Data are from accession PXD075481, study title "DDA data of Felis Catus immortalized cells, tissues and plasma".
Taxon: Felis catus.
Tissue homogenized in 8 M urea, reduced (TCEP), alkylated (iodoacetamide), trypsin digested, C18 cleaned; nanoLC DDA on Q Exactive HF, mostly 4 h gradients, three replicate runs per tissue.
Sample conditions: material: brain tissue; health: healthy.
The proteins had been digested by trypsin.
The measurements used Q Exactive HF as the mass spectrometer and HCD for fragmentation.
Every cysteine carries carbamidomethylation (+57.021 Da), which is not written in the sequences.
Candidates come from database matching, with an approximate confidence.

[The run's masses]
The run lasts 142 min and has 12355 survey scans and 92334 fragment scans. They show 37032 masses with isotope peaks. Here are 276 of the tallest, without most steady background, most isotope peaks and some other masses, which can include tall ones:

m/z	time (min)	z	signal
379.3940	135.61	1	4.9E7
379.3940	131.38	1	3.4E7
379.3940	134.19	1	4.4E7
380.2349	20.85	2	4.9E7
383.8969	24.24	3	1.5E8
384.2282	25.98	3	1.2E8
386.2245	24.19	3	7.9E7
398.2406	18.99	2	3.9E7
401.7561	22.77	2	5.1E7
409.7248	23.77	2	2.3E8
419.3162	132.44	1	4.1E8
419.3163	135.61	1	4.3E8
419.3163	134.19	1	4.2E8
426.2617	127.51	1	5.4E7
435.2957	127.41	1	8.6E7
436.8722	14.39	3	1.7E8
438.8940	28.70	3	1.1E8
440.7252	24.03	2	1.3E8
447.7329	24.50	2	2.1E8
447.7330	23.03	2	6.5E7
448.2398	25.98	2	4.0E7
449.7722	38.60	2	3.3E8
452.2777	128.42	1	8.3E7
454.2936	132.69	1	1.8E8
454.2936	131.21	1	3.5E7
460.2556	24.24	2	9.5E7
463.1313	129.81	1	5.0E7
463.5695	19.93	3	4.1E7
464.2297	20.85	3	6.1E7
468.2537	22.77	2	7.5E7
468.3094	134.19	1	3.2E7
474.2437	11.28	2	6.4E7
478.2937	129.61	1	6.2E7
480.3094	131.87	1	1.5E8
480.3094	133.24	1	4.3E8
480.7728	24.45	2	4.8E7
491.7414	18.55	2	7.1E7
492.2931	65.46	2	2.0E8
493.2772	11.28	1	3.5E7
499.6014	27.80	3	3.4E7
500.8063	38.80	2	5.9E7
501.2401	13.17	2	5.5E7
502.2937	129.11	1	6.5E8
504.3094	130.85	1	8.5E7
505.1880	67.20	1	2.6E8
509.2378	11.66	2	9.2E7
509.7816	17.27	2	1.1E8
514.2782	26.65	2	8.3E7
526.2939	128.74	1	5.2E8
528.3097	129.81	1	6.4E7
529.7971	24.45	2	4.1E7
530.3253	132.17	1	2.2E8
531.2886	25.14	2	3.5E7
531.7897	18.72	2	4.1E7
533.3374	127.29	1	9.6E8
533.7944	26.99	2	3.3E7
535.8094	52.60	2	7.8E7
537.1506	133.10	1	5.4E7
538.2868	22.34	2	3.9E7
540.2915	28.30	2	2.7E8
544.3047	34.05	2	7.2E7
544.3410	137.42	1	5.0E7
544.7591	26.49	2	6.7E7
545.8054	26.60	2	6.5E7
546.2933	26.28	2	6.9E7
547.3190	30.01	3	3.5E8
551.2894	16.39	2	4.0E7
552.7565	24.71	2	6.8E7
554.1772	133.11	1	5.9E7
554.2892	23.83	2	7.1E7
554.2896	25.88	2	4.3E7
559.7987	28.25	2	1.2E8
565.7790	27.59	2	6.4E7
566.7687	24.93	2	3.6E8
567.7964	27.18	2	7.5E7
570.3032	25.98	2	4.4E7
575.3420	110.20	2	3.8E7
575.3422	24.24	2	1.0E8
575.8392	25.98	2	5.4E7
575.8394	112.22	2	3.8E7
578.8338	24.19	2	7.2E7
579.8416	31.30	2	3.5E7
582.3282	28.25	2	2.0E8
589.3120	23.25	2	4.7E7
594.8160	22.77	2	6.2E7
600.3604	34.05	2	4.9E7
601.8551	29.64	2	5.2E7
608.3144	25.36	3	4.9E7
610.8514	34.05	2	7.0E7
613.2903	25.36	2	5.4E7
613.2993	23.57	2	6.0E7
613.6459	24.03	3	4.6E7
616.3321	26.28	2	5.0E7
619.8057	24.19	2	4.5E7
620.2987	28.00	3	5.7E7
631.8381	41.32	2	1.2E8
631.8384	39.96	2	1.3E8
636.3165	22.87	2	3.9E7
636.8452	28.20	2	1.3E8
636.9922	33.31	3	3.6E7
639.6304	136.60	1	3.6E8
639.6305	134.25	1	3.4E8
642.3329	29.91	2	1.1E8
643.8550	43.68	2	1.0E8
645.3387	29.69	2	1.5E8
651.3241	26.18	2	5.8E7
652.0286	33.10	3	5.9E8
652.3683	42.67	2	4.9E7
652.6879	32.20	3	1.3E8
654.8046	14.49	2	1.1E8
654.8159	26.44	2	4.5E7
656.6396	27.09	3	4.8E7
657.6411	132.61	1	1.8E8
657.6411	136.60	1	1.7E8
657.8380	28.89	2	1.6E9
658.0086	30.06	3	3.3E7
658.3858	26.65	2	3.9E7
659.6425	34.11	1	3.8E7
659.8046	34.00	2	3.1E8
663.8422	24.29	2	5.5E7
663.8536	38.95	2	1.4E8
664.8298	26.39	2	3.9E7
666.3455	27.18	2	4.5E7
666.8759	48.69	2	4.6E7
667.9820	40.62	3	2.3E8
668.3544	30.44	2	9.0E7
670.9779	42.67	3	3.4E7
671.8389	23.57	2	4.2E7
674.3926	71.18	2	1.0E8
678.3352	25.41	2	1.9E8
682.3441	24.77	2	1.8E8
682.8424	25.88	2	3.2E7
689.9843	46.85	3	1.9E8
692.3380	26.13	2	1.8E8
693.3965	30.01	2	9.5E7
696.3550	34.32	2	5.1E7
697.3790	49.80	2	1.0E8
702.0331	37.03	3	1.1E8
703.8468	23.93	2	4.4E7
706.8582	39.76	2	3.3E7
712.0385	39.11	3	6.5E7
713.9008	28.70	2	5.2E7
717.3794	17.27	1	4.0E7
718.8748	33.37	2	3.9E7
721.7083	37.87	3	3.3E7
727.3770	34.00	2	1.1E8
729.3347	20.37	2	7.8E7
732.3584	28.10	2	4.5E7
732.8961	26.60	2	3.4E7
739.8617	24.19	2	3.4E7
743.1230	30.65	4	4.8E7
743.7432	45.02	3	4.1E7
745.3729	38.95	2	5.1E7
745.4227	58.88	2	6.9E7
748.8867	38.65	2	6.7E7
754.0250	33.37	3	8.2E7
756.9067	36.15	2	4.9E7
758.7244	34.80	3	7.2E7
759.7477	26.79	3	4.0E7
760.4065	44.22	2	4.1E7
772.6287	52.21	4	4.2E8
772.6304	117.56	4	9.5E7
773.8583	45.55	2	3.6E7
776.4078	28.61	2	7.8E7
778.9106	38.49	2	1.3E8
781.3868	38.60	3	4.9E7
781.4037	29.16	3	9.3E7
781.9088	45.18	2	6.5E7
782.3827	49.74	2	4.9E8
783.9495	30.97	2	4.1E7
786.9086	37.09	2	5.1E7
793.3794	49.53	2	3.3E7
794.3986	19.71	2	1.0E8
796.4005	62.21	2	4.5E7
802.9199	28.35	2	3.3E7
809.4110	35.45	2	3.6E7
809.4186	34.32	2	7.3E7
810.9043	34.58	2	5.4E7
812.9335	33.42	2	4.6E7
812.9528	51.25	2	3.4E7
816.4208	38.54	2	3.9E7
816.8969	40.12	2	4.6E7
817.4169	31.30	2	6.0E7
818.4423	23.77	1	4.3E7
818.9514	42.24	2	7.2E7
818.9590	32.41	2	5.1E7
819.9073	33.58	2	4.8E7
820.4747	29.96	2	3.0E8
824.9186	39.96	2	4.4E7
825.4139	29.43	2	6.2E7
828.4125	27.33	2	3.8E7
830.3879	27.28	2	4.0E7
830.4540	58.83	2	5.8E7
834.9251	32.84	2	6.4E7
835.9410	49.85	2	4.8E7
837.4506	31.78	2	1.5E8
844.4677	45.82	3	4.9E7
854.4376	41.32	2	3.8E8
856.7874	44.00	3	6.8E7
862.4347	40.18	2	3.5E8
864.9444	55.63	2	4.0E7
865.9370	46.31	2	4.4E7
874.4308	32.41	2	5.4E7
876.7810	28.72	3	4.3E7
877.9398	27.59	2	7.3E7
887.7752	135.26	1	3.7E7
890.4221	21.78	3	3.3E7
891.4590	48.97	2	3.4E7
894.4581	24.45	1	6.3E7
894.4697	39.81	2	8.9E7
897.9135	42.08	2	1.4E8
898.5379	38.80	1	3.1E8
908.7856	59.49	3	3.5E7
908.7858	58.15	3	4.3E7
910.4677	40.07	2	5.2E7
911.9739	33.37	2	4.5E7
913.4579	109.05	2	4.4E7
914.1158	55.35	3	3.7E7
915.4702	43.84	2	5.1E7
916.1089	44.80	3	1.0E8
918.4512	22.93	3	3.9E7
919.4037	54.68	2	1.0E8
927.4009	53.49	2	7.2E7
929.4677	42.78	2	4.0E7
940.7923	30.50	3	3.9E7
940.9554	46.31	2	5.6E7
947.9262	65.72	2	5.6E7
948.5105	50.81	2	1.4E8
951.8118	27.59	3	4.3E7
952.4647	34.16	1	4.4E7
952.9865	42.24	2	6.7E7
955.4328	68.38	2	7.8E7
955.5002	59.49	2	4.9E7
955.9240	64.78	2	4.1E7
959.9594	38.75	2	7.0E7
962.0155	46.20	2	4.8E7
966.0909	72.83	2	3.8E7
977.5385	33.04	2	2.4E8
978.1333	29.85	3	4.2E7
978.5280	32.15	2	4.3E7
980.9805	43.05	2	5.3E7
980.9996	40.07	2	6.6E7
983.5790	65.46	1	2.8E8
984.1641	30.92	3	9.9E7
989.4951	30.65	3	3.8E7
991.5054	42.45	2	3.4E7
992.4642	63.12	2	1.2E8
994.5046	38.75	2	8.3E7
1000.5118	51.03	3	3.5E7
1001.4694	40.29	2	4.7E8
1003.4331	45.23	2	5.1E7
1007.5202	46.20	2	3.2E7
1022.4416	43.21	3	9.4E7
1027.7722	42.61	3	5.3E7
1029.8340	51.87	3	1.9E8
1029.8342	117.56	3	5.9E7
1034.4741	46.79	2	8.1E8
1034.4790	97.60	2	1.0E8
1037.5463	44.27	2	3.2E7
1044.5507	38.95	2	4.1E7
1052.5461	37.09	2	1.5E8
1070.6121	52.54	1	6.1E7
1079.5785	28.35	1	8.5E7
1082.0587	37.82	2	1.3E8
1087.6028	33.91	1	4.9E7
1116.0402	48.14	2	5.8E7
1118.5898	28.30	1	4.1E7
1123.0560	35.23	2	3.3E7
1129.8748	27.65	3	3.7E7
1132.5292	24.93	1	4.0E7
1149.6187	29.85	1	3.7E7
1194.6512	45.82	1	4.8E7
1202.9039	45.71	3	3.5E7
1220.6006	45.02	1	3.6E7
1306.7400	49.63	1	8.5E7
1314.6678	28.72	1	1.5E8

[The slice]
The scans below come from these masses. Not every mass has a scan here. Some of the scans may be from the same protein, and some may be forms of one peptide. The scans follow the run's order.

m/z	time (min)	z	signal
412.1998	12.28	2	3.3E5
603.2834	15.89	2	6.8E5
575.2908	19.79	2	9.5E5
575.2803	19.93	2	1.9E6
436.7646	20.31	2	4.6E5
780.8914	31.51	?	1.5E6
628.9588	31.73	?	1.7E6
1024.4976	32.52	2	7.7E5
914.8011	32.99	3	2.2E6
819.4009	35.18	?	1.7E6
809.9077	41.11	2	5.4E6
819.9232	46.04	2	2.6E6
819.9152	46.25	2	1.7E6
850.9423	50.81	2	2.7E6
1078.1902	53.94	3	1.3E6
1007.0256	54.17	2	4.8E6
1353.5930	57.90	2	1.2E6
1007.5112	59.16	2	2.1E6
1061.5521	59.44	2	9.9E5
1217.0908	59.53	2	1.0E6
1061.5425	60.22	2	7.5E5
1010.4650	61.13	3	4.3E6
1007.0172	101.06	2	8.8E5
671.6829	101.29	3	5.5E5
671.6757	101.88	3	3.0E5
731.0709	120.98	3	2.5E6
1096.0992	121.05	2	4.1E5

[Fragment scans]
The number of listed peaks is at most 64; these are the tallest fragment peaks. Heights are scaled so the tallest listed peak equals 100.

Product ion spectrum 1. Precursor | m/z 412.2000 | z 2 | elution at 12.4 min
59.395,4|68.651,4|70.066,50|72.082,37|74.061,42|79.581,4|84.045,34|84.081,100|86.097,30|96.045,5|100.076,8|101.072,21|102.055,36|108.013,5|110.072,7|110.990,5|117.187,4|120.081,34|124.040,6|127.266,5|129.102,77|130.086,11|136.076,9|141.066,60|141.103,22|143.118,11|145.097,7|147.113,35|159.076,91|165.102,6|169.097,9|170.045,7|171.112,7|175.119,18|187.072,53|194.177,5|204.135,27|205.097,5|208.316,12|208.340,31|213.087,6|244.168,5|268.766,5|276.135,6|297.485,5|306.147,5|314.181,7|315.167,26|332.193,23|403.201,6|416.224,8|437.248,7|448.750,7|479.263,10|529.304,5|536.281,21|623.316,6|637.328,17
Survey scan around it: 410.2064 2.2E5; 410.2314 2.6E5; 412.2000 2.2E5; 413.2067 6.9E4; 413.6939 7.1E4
Annotation: 147.11: y1 +K | 204.14: y2 +G | 332.19: y3 +Q | 479.26: y4 +F | 536.28: y5 +G | 637.33: y6 +T | 187.07: b2 +GE | 129.10: y1-H2O | 130.09: y1-NH3 | 314.18: y3-H2O | 315.17: y3-NH3 | 159.08: a2 | 403.20: p-H2O(2+) | 306.15: TGF internal | 74.06: T immonium | 84.05: E-H2O immonium | 84.08: K-NH3 immonium | 101.07: Q immonium | 102.06: E immonium | 120.08: F immonium
Ranked matches:
1. GETGFQGK (very high)

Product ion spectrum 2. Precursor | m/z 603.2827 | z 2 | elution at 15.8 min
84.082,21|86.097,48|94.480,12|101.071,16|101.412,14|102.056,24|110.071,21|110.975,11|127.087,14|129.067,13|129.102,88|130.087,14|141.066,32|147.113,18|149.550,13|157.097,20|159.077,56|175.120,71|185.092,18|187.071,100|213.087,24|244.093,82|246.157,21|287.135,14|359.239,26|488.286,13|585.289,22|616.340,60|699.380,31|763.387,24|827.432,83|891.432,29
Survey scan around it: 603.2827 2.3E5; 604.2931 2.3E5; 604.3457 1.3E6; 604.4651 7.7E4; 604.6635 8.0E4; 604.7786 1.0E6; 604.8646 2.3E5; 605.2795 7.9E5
Annotation: 175.12: y1 +R | 246.16: y2 +A | 359.24: y3 +L | 488.29: y4 +E | 616.34: y5 +Q | 763.39: y6 +M(ox) | 891.43: y8 +GA | 187.07: b2 +GE | 244.09: b3 +G | 699.38: y6-CH4SO | 159.08: a2 | 129.07: GA internal | 86.10: L/I immonium | 101.07: Q immonium | 102.06: E immonium
Ranked matches:
1. GEGAGAM(ox)QELAR (very high)

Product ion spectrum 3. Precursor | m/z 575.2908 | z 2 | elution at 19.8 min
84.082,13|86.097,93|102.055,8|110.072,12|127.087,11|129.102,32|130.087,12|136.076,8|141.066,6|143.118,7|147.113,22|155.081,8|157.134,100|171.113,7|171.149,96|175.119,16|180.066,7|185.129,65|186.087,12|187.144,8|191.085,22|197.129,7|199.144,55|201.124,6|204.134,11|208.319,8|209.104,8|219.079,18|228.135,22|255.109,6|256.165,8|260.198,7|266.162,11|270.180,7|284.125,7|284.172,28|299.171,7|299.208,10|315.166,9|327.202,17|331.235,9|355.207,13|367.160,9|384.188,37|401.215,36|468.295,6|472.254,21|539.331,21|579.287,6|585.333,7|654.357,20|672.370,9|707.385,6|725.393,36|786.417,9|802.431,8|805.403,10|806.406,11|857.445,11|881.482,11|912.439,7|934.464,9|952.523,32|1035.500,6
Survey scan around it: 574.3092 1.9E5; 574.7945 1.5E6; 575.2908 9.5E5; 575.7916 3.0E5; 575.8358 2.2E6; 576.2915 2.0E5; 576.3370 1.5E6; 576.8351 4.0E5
Annotation: 147.11: y1 +K | 260.20: y2 +L | 331.24: y3 +A | 802.43: y8 | 219.08: b2 +M(ox)A | 129.10: y1-H2O | 130.09: y1-NH3 | 155.08: b2-CH4SO | 284.13: b3-CH4SO | 191.09: a2 | 84.08: K-NH3 immonium | 86.10: L/I immonium | 102.06: E immonium
Ranked matches:
1. M(ox)AEGEADVALK (moderate)

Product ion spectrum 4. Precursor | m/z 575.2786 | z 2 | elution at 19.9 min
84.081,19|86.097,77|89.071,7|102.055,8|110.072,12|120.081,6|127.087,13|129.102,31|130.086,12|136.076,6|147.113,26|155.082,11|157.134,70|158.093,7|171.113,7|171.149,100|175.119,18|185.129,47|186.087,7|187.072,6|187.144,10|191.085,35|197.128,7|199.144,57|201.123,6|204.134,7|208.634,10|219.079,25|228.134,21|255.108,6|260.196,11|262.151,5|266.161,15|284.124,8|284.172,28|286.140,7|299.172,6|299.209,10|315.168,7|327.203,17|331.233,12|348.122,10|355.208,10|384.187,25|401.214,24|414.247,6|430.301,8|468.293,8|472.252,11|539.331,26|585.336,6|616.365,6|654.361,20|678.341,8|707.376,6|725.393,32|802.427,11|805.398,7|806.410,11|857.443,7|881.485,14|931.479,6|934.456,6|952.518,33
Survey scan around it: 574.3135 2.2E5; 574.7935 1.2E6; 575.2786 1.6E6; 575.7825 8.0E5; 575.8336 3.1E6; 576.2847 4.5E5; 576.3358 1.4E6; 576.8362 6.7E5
Annotation: 147.11: y1 +K | 260.20: y2 +L | 331.23: y3 +A | 430.30: y4 +V | 616.37: y6 +AD | 802.43: y8 +GE | 931.48: y9 +E | 219.08: b2 +M(ox)A | 348.12: b3 +E | 129.10: y1-H2O | 130.09: y1-NH3 | 155.08: b2-CH4SO | 284.12: b3-CH4SO | 191.09: a2 | 286.14: ADV internal | 84.08: K-NH3 immonium | 86.10: L/I immonium | 102.06: E immonium
Ranked matches:
1. M(ox)AEGEADVALK (very high)

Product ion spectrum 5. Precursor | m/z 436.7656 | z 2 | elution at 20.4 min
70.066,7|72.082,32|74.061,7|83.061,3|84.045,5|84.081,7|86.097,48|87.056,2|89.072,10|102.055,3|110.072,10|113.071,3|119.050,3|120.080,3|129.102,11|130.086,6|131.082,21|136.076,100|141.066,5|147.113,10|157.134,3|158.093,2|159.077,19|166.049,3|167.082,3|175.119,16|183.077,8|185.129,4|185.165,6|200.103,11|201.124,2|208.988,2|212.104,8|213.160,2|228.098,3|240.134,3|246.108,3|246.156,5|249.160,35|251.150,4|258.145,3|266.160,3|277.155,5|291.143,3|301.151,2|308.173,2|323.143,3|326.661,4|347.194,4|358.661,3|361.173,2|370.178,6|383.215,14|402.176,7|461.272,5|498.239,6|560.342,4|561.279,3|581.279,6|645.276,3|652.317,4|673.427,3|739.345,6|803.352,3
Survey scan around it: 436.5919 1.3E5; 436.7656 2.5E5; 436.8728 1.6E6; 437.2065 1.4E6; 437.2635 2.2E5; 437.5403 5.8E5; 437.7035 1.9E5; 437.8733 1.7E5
Annotation: 147.11: y1 +K | 461.27: y4 +SNL | 560.34: y5 +V | 673.43: y6 +I | 200.10: b2 +AQ | 129.10: y1-H2O | 130.09: y1-NH3 | 183.08: b2-NH3 | 301.15: VSN internal | 72.08: V immonium | 84.05: Q-NH3 immonium | 84.08: K-NH3 immonium | 86.10: L/I immonium | 87.06: N immonium
Ranked matches:
1. AQIVSNLK (moderate)
Likely co-fragmented peptide: YLASASAM(ox)DHAR [z=3] - 175.12: y1 | 246.16: y2 | 277.16: b2 | 383.22: y3 | 498.24: y4 | 645.28: y5 | 803.35: y7

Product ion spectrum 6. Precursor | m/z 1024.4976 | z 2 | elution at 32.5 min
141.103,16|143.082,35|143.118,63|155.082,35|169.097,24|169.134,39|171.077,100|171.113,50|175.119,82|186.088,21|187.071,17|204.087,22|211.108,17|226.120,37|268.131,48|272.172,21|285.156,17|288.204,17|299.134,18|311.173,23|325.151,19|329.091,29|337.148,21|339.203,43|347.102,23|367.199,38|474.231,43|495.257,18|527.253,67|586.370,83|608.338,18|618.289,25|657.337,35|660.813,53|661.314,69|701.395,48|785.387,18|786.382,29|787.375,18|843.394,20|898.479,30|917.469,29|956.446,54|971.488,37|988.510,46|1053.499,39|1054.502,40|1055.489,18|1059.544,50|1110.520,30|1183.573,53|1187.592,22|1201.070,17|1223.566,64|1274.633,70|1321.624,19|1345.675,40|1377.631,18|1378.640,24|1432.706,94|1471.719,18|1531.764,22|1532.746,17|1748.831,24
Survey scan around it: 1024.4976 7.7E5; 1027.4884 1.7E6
Annotation: 175.12: y1 +R | 288.20: y2 +L | 586.37: y5 +GQL | 701.40: y6 +D | 917.47: y8 +TD | 988.51: y9 +A | 1059.54: y10 +A | 1187.59: y11 +Q | 1274.63: y12 +S | 1345.68: y13 +A | 1432.71: y14 +S | 1531.76: y15 +V | 1748.83: y17 +GC | 171.11: b2 +AV | 971.49: y9-NH3 | 143.12: a2 | 329.09: EGC-H2O internal | 347.10: EGC internal
Ranked matches:
1. AVEGCVSASQAATDDGQLLR (very high)

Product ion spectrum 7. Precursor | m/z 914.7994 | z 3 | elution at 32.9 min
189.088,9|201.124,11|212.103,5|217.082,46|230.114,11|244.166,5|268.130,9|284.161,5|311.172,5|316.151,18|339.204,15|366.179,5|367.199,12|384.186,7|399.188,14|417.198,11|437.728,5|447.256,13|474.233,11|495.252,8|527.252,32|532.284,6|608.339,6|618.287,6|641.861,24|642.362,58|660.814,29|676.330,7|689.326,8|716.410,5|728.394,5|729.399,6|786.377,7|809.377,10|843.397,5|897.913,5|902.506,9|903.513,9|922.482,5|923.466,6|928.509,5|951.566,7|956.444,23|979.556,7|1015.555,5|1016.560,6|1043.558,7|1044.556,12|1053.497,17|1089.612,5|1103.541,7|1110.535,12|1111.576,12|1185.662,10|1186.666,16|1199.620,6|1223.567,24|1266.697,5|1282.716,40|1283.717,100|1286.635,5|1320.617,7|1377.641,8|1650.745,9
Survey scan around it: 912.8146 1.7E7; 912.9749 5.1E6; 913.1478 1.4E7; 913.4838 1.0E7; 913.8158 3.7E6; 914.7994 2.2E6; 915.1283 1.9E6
Annotation: nothing assigned
Ranked matches: no confident match

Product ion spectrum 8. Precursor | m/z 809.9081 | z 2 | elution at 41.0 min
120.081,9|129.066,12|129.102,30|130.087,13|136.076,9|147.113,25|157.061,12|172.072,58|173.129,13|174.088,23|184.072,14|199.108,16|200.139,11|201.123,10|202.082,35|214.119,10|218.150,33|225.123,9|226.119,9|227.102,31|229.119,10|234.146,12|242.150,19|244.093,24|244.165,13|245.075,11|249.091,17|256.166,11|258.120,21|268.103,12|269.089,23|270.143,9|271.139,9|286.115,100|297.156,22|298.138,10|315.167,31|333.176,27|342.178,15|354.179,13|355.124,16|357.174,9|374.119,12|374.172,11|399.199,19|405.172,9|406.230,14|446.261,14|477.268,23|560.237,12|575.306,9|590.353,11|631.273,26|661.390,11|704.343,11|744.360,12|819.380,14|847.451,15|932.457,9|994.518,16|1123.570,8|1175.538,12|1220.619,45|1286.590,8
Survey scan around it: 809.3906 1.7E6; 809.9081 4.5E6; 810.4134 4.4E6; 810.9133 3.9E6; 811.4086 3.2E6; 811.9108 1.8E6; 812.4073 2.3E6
Annotation: 147.11: y1 +K | 234.15: y2 +S | 406.23: y4 +TA | 477.27: y5 +A | 590.35: y6 +I | 661.39: y7 +A | 847.45: y9 +GE | 994.52: y10 +F | 1123.57: y11 +E | 1220.62: y12 +P | 172.07: b2 +NG | 286.12: b3 +N | 399.20: b4 +L | 129.10: y1-H2O | 130.09: y1-NH3 | 268.10: b3-H2O | 269.09: b3-NH3 | 258.12: a3 | 256.17: AIA internal | 374.17: PEF internal | 560.24: PEFGE internal | 631.27: PEFGEA internal | 120.08: F immonium
Ranked matches:
1. NGNLPEFGEAIATASK (very high)
Likely co-fragmented peptide: NSLQDQLDEEIDAK [z=2] - 202.08: b2 | 218.15: y2 | 315.17: b3 | 333.18: y3 | 446.26: y4 | 575.31: y5 | 704.34: y6 | 819.38: y7 | 932.46: y8 | 1175.54: y10

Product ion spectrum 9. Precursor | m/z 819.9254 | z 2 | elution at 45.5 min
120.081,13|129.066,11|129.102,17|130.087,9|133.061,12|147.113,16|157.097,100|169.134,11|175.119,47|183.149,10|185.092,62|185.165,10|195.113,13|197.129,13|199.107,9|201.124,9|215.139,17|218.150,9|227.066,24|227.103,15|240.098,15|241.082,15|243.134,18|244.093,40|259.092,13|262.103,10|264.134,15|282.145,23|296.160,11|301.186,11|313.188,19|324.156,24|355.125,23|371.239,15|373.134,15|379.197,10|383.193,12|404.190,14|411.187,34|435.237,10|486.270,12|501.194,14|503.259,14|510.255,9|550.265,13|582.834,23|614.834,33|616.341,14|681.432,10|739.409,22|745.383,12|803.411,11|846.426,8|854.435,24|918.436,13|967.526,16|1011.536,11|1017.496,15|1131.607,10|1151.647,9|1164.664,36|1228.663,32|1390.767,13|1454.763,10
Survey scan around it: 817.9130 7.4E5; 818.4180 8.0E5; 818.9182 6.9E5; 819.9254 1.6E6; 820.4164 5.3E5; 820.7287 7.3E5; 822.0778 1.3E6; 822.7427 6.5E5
Annotation: 147.11: y1 +K | 218.15: y2 +A | 1131.61: y10 | 1228.66: y11 +P | 614.83: y11(2+) | 1454.76: y13 +PE | 185.09: b2 +SP | 282.15: b3 +P | 411.19: b4 +E | 129.10: y1-H2O | 130.09: y1-NH3 | 201.12: y2-NH3 | 1164.66: y11-CH4SO | 582.83: y11-CH4SO(2+) | 1390.77: y13-CH4SO | 264.13: b3-H2O | 157.10: a2 | 383.19: a4 | 296.16: PPT internal | 324.16: PPE internal | 510.26: PPTDV internal
Ranked matches:
1. SPPEPPTDVLM(ox)QLAK (high)
Likely co-fragmented peptide: IAQLEEELEEEQGNTELVNDR [z=3] - 175.12: y1 | 313.19: b3 | 404.19: y3 | 503.26: y4 | 616.34: y5 | 745.38: y6 | 846.43: y7 | 1017.50: y9

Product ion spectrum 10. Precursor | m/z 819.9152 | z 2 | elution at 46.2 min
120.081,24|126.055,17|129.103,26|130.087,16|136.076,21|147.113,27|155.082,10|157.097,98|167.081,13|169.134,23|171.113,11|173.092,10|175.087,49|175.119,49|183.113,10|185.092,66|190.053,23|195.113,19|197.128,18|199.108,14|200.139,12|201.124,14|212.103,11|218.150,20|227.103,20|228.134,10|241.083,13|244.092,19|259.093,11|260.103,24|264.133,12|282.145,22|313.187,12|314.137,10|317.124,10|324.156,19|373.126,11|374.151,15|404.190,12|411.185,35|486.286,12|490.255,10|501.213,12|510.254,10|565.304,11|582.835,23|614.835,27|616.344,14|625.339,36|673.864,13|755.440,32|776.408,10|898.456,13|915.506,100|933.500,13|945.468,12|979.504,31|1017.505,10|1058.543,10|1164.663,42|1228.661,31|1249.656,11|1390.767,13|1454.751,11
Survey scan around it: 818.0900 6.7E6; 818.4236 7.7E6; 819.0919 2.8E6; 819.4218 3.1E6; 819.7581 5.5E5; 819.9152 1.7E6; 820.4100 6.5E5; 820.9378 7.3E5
The same precursor as scan 9. Shared peaks include that scan's b2, b3, b4, y1, y2, y11, y11(2+) and y13.
Annotation: 147.11: y1 +K | 218.15: y2 +A | 933.50: y8 | 1228.66: y11 +PPT | 614.84: y11(2+) | 1454.75: y13 +PE | 776.41: y14(2+) +P | 185.09: b2 +SP | 282.15: b3 +P | 411.19: b4 +E | 129.10: y1-H2O | 130.09: y1-NH3 | 200.14: y2-H2O | 201.12: y2-NH3 | 915.51: y8-H2O | 1164.66: y11-CH4SO | 582.84: y11-CH4SO(2+) | 1390.77: y13-CH4SO | 167.08: b2-H2O | 264.13: b3-H2O | 157.10: a2 | 313.19: QLA internal | 314.14: PTD internal | 324.16: PPE internal | 510.25: PPTDV internal
Ranked matches:
1. SPPEPPTDVLM(ox)QLAK (very high)

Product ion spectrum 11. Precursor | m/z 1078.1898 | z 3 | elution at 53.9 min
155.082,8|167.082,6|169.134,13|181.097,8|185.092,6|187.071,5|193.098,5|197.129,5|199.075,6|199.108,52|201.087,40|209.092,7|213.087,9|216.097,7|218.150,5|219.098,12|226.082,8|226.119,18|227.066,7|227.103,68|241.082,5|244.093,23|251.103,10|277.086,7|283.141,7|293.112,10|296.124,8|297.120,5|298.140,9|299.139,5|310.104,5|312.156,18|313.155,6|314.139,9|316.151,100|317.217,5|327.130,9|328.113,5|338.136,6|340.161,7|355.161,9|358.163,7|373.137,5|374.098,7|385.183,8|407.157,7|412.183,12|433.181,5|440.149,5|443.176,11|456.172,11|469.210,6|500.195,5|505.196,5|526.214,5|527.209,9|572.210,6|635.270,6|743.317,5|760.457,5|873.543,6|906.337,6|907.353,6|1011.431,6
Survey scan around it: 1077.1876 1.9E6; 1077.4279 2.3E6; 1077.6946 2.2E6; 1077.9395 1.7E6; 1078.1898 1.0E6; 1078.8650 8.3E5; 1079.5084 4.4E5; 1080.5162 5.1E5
Annotation: 218.15: y2 +AK | 317.22: y3 +V | 760.46: y8 | 873.54: y9 +L | 385.18: b4 | 297.12: b3-NH3
Ranked matches:
1. ANQAIQM(ox)ACQSLGEPGCTQAQVLSAATIVAK (low)

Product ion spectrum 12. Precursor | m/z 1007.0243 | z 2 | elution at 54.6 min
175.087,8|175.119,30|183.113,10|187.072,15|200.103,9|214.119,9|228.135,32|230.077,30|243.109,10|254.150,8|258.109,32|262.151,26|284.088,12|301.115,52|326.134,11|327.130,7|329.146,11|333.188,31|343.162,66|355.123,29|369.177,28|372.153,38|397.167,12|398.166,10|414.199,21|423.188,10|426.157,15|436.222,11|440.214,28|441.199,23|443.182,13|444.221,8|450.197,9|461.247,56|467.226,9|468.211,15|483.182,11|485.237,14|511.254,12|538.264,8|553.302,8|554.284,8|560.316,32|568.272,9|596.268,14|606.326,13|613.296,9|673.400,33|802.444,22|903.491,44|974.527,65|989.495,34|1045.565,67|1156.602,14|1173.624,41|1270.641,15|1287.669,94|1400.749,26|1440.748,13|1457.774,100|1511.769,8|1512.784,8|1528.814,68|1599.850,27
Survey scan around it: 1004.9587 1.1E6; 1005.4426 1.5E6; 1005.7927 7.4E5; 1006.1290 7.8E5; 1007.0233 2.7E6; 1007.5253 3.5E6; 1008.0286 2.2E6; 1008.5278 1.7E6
Annotation: 175.12: y1 +R | 262.15: y2 +S | 333.19: y3 +A | 461.25: y4 +Q | 560.32: y5 +V | 673.40: y6 +L | 802.44: y7 +E | 903.49: y8 +T | 974.53: y9 +A | 1045.57: y10 +A | 1173.62: y11 +Q | 1287.67: y12 +N | 1400.75: y13 +L | 1457.77: y14 +G | 1528.81: y15 +A | 1599.85: y16 +A | 228.14: b2 +LN | 343.16: b3 +D | 414.20: b4 +A | 485.24: b5 +A | 613.30: b7 +AG | 444.22: y4-NH3 | 1156.60: y11-NH3 | 1270.64: y12-NH3 | 1440.75: y14-NH3 | 326.13: b3-NH3 | 467.23: b5-H2O | 468.21: b5-NH3 | 538.26: b6-H2O | 596.27: b7-NH3 | 187.07: DA internal | 200.10: QA internal | 214.12: AAA internal | 230.08: ND internal | 243.11: NQ internal | 258.11: DAA internal | 301.12: NDA internal | 329.15: DAAA internal | 372.15: NDAA internal
Ranked matches:
1. LNDAAAGLNQAATELVQASR (very high)

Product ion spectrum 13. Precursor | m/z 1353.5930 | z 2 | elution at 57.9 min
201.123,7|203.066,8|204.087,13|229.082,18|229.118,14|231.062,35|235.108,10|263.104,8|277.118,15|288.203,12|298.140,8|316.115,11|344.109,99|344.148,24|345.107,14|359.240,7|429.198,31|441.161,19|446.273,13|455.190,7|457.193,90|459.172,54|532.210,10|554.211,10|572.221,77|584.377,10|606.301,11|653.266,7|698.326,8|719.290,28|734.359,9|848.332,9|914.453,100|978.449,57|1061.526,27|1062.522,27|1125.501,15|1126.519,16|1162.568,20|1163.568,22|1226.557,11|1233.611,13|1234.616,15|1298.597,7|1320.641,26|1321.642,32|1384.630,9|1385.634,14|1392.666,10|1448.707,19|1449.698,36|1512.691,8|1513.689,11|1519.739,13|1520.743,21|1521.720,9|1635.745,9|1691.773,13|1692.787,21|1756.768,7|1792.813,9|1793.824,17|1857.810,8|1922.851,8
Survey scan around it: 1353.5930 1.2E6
Annotation: 288.20: y2 +LR | 359.24: y3 +A | 446.27: y4 +S | 606.30: y5 +C | 734.36: y6 +Q | 1125.50: y9 +YPM | 1226.56: y10 +T | 229.08: b2 +(ac)-AD
Ranked matches:
1. (ac)-ADEIDFTTGDAGASSTYPMQCSALR (high)

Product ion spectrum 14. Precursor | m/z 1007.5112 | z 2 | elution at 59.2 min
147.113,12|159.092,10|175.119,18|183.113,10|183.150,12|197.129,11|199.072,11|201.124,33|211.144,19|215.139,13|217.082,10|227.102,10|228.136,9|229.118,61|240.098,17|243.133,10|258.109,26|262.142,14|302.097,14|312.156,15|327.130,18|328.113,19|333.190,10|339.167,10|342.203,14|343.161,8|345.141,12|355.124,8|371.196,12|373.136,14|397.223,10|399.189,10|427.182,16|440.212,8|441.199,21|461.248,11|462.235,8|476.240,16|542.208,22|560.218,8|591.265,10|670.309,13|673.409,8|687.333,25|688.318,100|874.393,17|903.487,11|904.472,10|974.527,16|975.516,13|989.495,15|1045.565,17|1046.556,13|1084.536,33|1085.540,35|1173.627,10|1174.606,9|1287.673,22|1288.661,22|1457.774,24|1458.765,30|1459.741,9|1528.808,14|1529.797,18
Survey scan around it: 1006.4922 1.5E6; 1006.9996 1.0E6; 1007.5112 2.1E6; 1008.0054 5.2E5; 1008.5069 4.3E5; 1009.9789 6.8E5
Annotation: 175.12: y1 +R | 333.19: y3 +AS | 461.25: y4 +Q | 673.41: y6 +LV | 903.49: y8 +TE | 974.53: y9 +A | 1045.57: y10 +A | 1173.63: y11 +Q | 1288.66: y12 +N(deam) | 1458.77: y14 +GL | 1529.80: y15 +A | 228.14: b2 +LN | 343.16: b3 +D
Ranked matches:
1. LNDAAAGLN(deam)QAATELVQASR (low)
2. LNDAAAGLNQAATELVQASR as its M+1 isotope (very low)
3. LNDAAAGLNQ(deam)AATELVQASR (very low)

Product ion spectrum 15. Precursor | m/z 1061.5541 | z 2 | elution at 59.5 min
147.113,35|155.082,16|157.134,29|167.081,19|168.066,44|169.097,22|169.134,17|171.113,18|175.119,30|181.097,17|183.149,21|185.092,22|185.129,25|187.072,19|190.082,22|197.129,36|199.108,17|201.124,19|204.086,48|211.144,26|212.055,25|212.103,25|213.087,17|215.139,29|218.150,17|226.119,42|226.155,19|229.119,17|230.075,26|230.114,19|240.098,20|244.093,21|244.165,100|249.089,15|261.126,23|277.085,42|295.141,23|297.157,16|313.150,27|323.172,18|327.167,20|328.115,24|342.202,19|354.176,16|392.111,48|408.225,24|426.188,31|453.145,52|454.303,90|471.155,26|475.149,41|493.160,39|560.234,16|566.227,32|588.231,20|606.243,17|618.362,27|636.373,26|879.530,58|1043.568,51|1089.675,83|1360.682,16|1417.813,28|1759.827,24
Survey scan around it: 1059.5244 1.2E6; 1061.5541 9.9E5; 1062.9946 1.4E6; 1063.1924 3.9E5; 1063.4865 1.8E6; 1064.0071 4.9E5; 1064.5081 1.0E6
Annotation: 147.11: y1 +K | 244.17: y2 +P | 454.30: y4 +PL | 879.53: y8 | 1089.68: y10 +PL | 1417.81: y13 +NDV | 277.09: b2 +M(ox)E | 392.11: b3 +D | 493.16: b4 +T | 606.24: b5 +L | 226.16: y2-H2O | 213.09: b2-CH4SO | 328.12: b3-CH4SO | 475.15: b4-H2O | 588.23: b5-H2O | 249.09: a2 | 295.14: PNT-H2O internal | 313.15: PNT internal | 636.37: PLPNTL internal
Ranked matches:
1. M(ox)EDTLVNDVPLPNTLPLPK (very high)

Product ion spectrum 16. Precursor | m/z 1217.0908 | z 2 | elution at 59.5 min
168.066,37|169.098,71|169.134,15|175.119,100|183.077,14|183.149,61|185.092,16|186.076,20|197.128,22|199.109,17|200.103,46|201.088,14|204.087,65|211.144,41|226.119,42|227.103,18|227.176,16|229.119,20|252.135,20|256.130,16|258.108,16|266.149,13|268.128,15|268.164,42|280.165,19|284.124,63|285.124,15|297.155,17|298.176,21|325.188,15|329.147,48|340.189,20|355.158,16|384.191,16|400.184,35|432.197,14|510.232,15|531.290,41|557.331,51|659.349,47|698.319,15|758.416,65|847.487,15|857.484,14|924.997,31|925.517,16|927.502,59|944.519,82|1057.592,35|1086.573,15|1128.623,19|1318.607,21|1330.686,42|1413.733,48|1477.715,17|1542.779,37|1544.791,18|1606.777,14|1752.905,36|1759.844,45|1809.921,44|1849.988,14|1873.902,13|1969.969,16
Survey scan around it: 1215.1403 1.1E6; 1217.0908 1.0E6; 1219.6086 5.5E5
Annotation: 175.12: y1 +R | 531.29: y4 +NLE | 659.35: y5 +Q | 758.42: y6 +V | 857.48: y7 +V | 944.52: y8 +S | 1057.59: y9 +L | 1128.62: y10 +A | 1330.69: y12 +DS | 1477.72: y13 +M(ox) | 1606.78: y14 +E | 1873.90: y17 +GPL | 200.10: b2 +AQ | 329.15: b3 +E | 400.18: b4 +A | 927.50: y8-NH3 | 1413.73: y13-CH4SO | 1542.78: y14-CH4SO | 1752.91: y16-CH4SO | 1969.97: y18-CH4SO | 183.08: b2-NH3 | 268.16: GPL internal | 340.19: PLE internal
Ranked matches:
1. AQEACGPLEM(ox)DSALSVVQNLER (very high)

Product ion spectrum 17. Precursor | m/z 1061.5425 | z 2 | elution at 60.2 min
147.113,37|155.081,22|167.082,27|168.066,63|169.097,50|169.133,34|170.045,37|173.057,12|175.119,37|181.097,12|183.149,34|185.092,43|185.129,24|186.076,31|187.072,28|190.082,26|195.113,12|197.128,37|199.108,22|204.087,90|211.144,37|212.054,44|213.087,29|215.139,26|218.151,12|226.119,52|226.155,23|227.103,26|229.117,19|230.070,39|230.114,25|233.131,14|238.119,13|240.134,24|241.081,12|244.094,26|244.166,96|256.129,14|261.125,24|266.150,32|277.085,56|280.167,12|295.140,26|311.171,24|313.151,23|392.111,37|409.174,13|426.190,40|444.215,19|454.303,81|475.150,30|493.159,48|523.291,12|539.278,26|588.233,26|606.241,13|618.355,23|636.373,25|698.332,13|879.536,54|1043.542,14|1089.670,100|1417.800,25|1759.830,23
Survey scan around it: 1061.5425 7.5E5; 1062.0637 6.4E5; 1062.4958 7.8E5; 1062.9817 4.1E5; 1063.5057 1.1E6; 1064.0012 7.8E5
The same precursor as scan 15. The peaks in common include that scan's b4, b5, y1, y2, y4, y8, y10 and y13.
Annotation: 147.11: y1 +K | 244.17: y2 +P | 454.30: y4 +PL | 879.54: y8 | 1089.67: y10 +PL | 1417.80: y13 +NDV | 277.09: b2 +M(ox)E | 392.11: b3 +D | 493.16: b4 +T | 606.24: b5 +L | 226.16: y2-H2O | 213.09: b2-CH4SO | 475.15: b4-H2O | 588.23: b5-H2O | 295.14: PNT-H2O internal | 313.15: PNT internal | 523.29: PLPNT internal | 636.37: PLPNTL internal
Ranked matches:
1. M(ox)EDTLVNDVPLPNTLPLPK (high)

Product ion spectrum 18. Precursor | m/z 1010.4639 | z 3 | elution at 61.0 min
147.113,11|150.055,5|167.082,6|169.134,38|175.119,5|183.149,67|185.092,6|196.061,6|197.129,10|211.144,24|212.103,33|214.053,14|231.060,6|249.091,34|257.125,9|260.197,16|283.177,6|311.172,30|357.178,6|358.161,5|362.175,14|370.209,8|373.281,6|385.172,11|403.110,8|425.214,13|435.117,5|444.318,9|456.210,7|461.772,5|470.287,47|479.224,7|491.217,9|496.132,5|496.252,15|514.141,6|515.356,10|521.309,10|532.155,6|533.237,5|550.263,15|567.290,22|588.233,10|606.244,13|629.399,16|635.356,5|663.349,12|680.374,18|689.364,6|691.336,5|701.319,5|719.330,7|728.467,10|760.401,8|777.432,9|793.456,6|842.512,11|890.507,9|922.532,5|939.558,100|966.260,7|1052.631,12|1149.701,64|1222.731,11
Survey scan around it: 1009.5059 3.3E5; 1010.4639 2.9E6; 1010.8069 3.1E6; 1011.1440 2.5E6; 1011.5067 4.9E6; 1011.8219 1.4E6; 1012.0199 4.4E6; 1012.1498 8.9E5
Annotation: 147.11: y1 +K | 260.20: y2 +L | 373.28: y3 +I | 444.32: y4 +A | 515.36: y5 +A | 629.40: y6 +N | 728.47: y7 +V | 842.51: y8 +N | 939.56: y9 +P | 470.29: y9(2+) | 1149.70: y11 +PL | 249.09: b2 +TM(ox) | 362.18: b3 +L | 491.22: b4 +E | 606.24: b5 +D | 719.33: b6 +L | 922.53: y9-NH3 | 461.77: y9-NH3(2+) | 185.09: b2-CH4SO | 588.23: b5-H2O | 701.32: b6-H2O | 691.34: a6 | 169.13: PV-CO internal | 183.15: PL-CO internal | 197.13: PV internal | 211.14: PL internal | 212.10: PN internal | 231.06: DD internal | 257.13: NAA internal | 311.17: PNV internal | 358.16: LED internal | 370.21: NAAI internal | 403.11: GDDD internal | 425.21: PNVN internal | 435.12: GM(ox)DD internal | 496.25: PNVNA internal | 521.31: PLPNV internal | 567.29: PNVNAA internal | 635.36: PLPNVN internal
Ranked matches:
1. TM(ox)LEDLGM(ox)DDEGDDDPVPLPNVNAAILK (very high)

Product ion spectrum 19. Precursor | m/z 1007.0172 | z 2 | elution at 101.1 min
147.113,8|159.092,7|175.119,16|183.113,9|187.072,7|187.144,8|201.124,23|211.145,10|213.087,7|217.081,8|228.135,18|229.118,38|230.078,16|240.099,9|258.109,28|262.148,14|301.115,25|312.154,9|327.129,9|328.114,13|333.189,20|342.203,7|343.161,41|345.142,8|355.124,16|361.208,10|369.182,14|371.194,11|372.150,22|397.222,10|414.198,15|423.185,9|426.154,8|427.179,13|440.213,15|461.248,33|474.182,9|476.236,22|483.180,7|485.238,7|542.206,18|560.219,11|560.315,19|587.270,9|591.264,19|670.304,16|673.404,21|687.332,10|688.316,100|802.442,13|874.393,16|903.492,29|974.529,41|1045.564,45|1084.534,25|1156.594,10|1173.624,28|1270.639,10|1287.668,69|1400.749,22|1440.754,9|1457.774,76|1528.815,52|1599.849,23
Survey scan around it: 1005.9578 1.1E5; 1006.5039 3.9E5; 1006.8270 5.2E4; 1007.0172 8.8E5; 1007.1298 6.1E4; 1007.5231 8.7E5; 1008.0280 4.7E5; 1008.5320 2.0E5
The same precursor as scan 12, but 46 min later. Shared peaks include scan 12's y9, y10, y11, y12, y13, y14, y15 and y16.
Annotation: 175.12: y1 +R | 262.15: y2 +S | 333.19: y3 +A | 461.25: y4 +Q | 560.32: y5 +V | 673.40: y6 +L | 802.44: y7 +E | 903.49: y8 +T | 974.53: y9 +A | 1045.56: y10 +A | 1173.62: y11 +Q | 1287.67: y12 +N | 1400.75: y13 +L | 1457.77: y14 +G | 1528.82: y15 +A | 1599.85: y16 +A | 228.14: b2 +LN | 343.16: b3 +D | 414.20: b4 +A | 485.24: b5 +A | 1156.59: y11-NH3 | 1270.64: y12-NH3 | 1440.75: y14-NH3 | 187.07: DA internal | 230.08: ND internal | 258.11: DAA internal | 301.12: NDA internal | 342.20: ELV internal | 372.15: NDAA internal
Ranked matches:
1. LNDAAAGLNQAATELVQASR (very high)

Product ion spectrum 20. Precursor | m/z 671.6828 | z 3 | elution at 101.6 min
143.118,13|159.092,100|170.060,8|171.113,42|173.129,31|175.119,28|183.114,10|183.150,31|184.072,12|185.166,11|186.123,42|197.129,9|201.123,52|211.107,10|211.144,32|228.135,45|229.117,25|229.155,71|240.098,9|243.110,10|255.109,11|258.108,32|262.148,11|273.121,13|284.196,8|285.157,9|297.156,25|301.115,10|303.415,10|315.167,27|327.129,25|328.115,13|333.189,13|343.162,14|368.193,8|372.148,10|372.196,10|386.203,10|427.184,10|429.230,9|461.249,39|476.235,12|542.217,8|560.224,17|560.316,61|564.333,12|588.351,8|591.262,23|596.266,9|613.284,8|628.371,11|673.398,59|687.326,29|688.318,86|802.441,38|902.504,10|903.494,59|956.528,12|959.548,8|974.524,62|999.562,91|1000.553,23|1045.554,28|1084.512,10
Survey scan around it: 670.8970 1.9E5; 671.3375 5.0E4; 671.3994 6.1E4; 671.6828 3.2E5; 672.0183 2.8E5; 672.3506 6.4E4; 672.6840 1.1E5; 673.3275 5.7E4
The same neutral mass as scan 19, at another charge. Recurring here: that scan's y3, y4, y5, y6, y7, y8, y9 and y10.
Annotation: 175.12: y1 +R | 262.15: y2 +S | 333.19: y3 +A | 461.25: y4 +Q | 560.32: y5 +V | 673.40: y6 +L | 802.44: y7 +E | 903.49: y8 +T | 974.52: y9 +A | 1045.55: y10 +A | 228.14: b2 +LN | 343.16: b3 +D | 613.28: b7 | 956.53: y9-H2O | 211.11: b2-NH3 | 596.27: b7-NH3 | 315.17: a3 | 258.11: DAA internal | 285.16: GLN internal | 301.12: NDA internal | 386.20: VQAS internal
Ranked matches:
1. LNDAAAGLNQAATELVQASR (very high)

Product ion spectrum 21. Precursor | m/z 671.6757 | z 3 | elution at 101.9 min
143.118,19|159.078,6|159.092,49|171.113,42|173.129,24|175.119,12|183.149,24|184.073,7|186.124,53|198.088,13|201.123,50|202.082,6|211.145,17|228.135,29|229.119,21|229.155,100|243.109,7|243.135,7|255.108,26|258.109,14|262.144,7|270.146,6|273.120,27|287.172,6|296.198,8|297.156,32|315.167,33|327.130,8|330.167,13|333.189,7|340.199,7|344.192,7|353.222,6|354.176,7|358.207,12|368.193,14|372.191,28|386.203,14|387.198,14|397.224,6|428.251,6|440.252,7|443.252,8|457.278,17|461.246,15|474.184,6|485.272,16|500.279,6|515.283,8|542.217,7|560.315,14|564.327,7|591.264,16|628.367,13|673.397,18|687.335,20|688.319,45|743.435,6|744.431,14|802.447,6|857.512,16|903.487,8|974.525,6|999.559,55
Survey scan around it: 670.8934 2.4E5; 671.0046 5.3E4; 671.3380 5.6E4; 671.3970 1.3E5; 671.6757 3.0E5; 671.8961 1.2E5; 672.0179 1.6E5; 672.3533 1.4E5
The same neutral mass as scan 19, at another charge. Shared peaks include scan 19's y1, y3, y4, y5, y6, y7, y8 and y9.
Annotation: 175.12: y1 +R | 333.19: y3 +AS | 461.25: y4 +Q | 560.32: y5 +V | 673.40: y6 +L | 802.45: y7 +E | 903.49: y8 +T | 974.53: y9 +A | 228.14: b2 +LN | 315.17: a3
Ranked matches:
1. LNDAAAGLNQAATELVQASR (high)

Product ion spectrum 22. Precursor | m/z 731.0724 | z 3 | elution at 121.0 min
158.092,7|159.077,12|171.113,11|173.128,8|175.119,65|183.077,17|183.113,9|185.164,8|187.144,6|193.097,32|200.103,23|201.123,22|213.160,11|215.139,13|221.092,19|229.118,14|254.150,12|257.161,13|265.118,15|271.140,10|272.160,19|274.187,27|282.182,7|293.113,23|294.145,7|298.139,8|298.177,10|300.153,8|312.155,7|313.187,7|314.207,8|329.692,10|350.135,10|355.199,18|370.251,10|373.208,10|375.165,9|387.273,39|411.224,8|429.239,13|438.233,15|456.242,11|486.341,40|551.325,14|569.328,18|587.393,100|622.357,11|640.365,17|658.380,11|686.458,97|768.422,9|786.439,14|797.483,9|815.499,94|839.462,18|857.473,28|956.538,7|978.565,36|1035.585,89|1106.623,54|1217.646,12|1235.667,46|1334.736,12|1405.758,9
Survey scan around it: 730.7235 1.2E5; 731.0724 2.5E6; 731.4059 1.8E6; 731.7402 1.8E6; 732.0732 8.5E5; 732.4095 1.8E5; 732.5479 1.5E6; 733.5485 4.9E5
Annotation: 175.12: y1 +R | 274.19: y2 +V | 387.27: y3 +L | 486.34: y4 +V | 587.39: y5 +T | 686.46: y6 +V | 815.50: y7 +E | 978.57: y8 +Y | 1035.59: y9 +G | 1106.62: y10 +A | 1235.67: y11 +E | 1334.74: y12 +V | 1405.76: y13 +A | 159.08: b2 +TG | 272.16: b3 +L | 373.21: b4 +T | 658.38: b7 +TLA | 786.44: b8 +Q | 857.47: b9 +A | 956.54: b10 +V | 158.09: y1-NH3 | 257.16: y2-NH3 | 797.48: y7-H2O | 1217.65: y11-H2O | 254.15: b3-H2O | 355.20: b4-H2O | 456.24: b5-H2O | 569.33: b6-H2O | 640.37: b7-H2O | 768.42: b8-H2O | 839.46: b9-H2O | 171.11: GL internal | 173.13: VT-CO internal | 183.11: VT-H2O internal | 185.16: VL-CO internal | 187.14: LT-CO internal | 193.10: GY-CO internal | 200.10: AQ internal | 201.12: VT internal | 213.16: VL internal | 215.14: LT internal | 221.09: GY internal | 229.12: VE internal | 265.12: YE-CO internal | 271.14: AQA internal | 293.11: YE internal | 300.15: AVE internal | 313.19: LAQ internal | 314.21: TVL internal | 350.14: GYE internal
Ranked matches:
1. TGLTTLAQAVEAGYEVTVLVR (very high)

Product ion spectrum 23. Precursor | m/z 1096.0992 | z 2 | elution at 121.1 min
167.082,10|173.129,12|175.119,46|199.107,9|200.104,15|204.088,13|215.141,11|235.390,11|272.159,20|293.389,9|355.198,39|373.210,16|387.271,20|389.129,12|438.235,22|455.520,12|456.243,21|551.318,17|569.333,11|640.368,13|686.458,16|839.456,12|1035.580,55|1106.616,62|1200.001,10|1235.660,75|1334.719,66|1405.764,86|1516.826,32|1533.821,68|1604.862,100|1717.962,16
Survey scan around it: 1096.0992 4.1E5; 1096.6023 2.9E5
The same neutral mass as scan 22, in a different charge state and at about the same time. Shared peaks include that scan's y1, y3, y6, y9, y10, y11, y12 and y13.
Annotation: 175.12: y1 +R | 387.27: y3 +LV | 686.46: y6 +VTV | 1035.58: y9 +GYE | 1106.62: y10 +A | 1235.66: y11 +E | 1334.72: y12 +V | 1405.76: y13 +A | 1533.82: y14 +Q | 1604.86: y15 +A | 1717.96: y16 +L | 272.16: b3 +TGL | 373.21: b4 +T | 355.20: b4-H2O | 456.24: b5-H2O | 569.33: b6-H2O | 640.37: b7-H2O | 839.46: b9-H2O | 200.10: AQ internal
Ranked matches:
1. TGLTTLAQAVEAGYEVTVLVR (very high)

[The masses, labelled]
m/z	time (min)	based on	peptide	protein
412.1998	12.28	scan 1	GETGFQGK	COL5A1
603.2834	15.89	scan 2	GEGAGAM(ox)QELAR	PCSK1N
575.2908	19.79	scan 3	M(ox)AEGEADVALK (uncertain)	OPTN, if the peptide is right
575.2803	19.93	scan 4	M(ox)AEGEADVALK	OPTN
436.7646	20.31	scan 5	AQIVSNLK (uncertain)	TLN1, if the peptide is right
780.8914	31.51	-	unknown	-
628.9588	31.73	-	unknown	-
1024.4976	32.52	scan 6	AVEGCVSASQAATDDGQLLR	TLN1
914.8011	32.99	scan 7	unknown	-
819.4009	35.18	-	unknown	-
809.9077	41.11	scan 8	NGNLPEFGEAIATASK	TLN1
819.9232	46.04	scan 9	SPPEPPTDVLM(ox)QLAK	TLN1
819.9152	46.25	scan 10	SPPEPPTDVLM(ox)QLAK	TLN1
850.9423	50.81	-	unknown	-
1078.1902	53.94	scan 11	ANQAIQM(ox)ACQSLGEPGCTQAQVLSAATIVAK (uncertain)	TLN1, if the peptide is right
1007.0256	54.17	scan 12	LNDAAAGLNQAATELVQASR	TLN1
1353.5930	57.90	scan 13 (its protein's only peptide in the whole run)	(ac)-ADEIDFTTGDAGASSTYPMQCSALR	EIF5A2 (rests on one peptide)
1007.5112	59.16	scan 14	LNDAAAGLN(deam)QAATELVQASR (modification uncertain)	TLN1
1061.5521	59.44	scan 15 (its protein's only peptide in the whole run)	M(ox)EDTLVNDVPLPNTLPLPK	PRRC2C (rests on one peptide)
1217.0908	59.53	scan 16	AQEACGPLEM(ox)DSALSVVQNLER	TLN1
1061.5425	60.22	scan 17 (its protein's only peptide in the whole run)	M(ox)EDTLVNDVPLPNTLPLPK	PRRC2C (rests on one peptide)
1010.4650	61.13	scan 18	TM(ox)LEDLGM(ox)DDEGDDDPVPLPNVNAAILK	a variant or close relative of SKP1
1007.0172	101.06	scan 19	LNDAAAGLNQAATELVQASR	TLN1
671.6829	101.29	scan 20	LNDAAAGLNQAATELVQASR	TLN1
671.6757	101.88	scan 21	LNDAAAGLNQAATELVQASR	TLN1
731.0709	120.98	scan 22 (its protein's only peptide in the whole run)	TGLTTLAQAVEAGYEVTVLVR	BLVRB (rests on one peptide)
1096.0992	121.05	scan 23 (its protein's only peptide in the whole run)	TGLTTLAQAVEAGYEVTVLVR	BLVRB (rests on one peptide)

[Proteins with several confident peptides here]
- Scans 6, 8, 9, 10, 12, 14, 16, 19, 20 and 21: 5 peptides of Talin 1 (TLN1, A0ABI7X3Y4). These scans cover residues 676-690, 763-782, 1058-1079, 1259-1278 and 1433-1448 of its 2558 residues. Scans 5 and 11 may belong here too.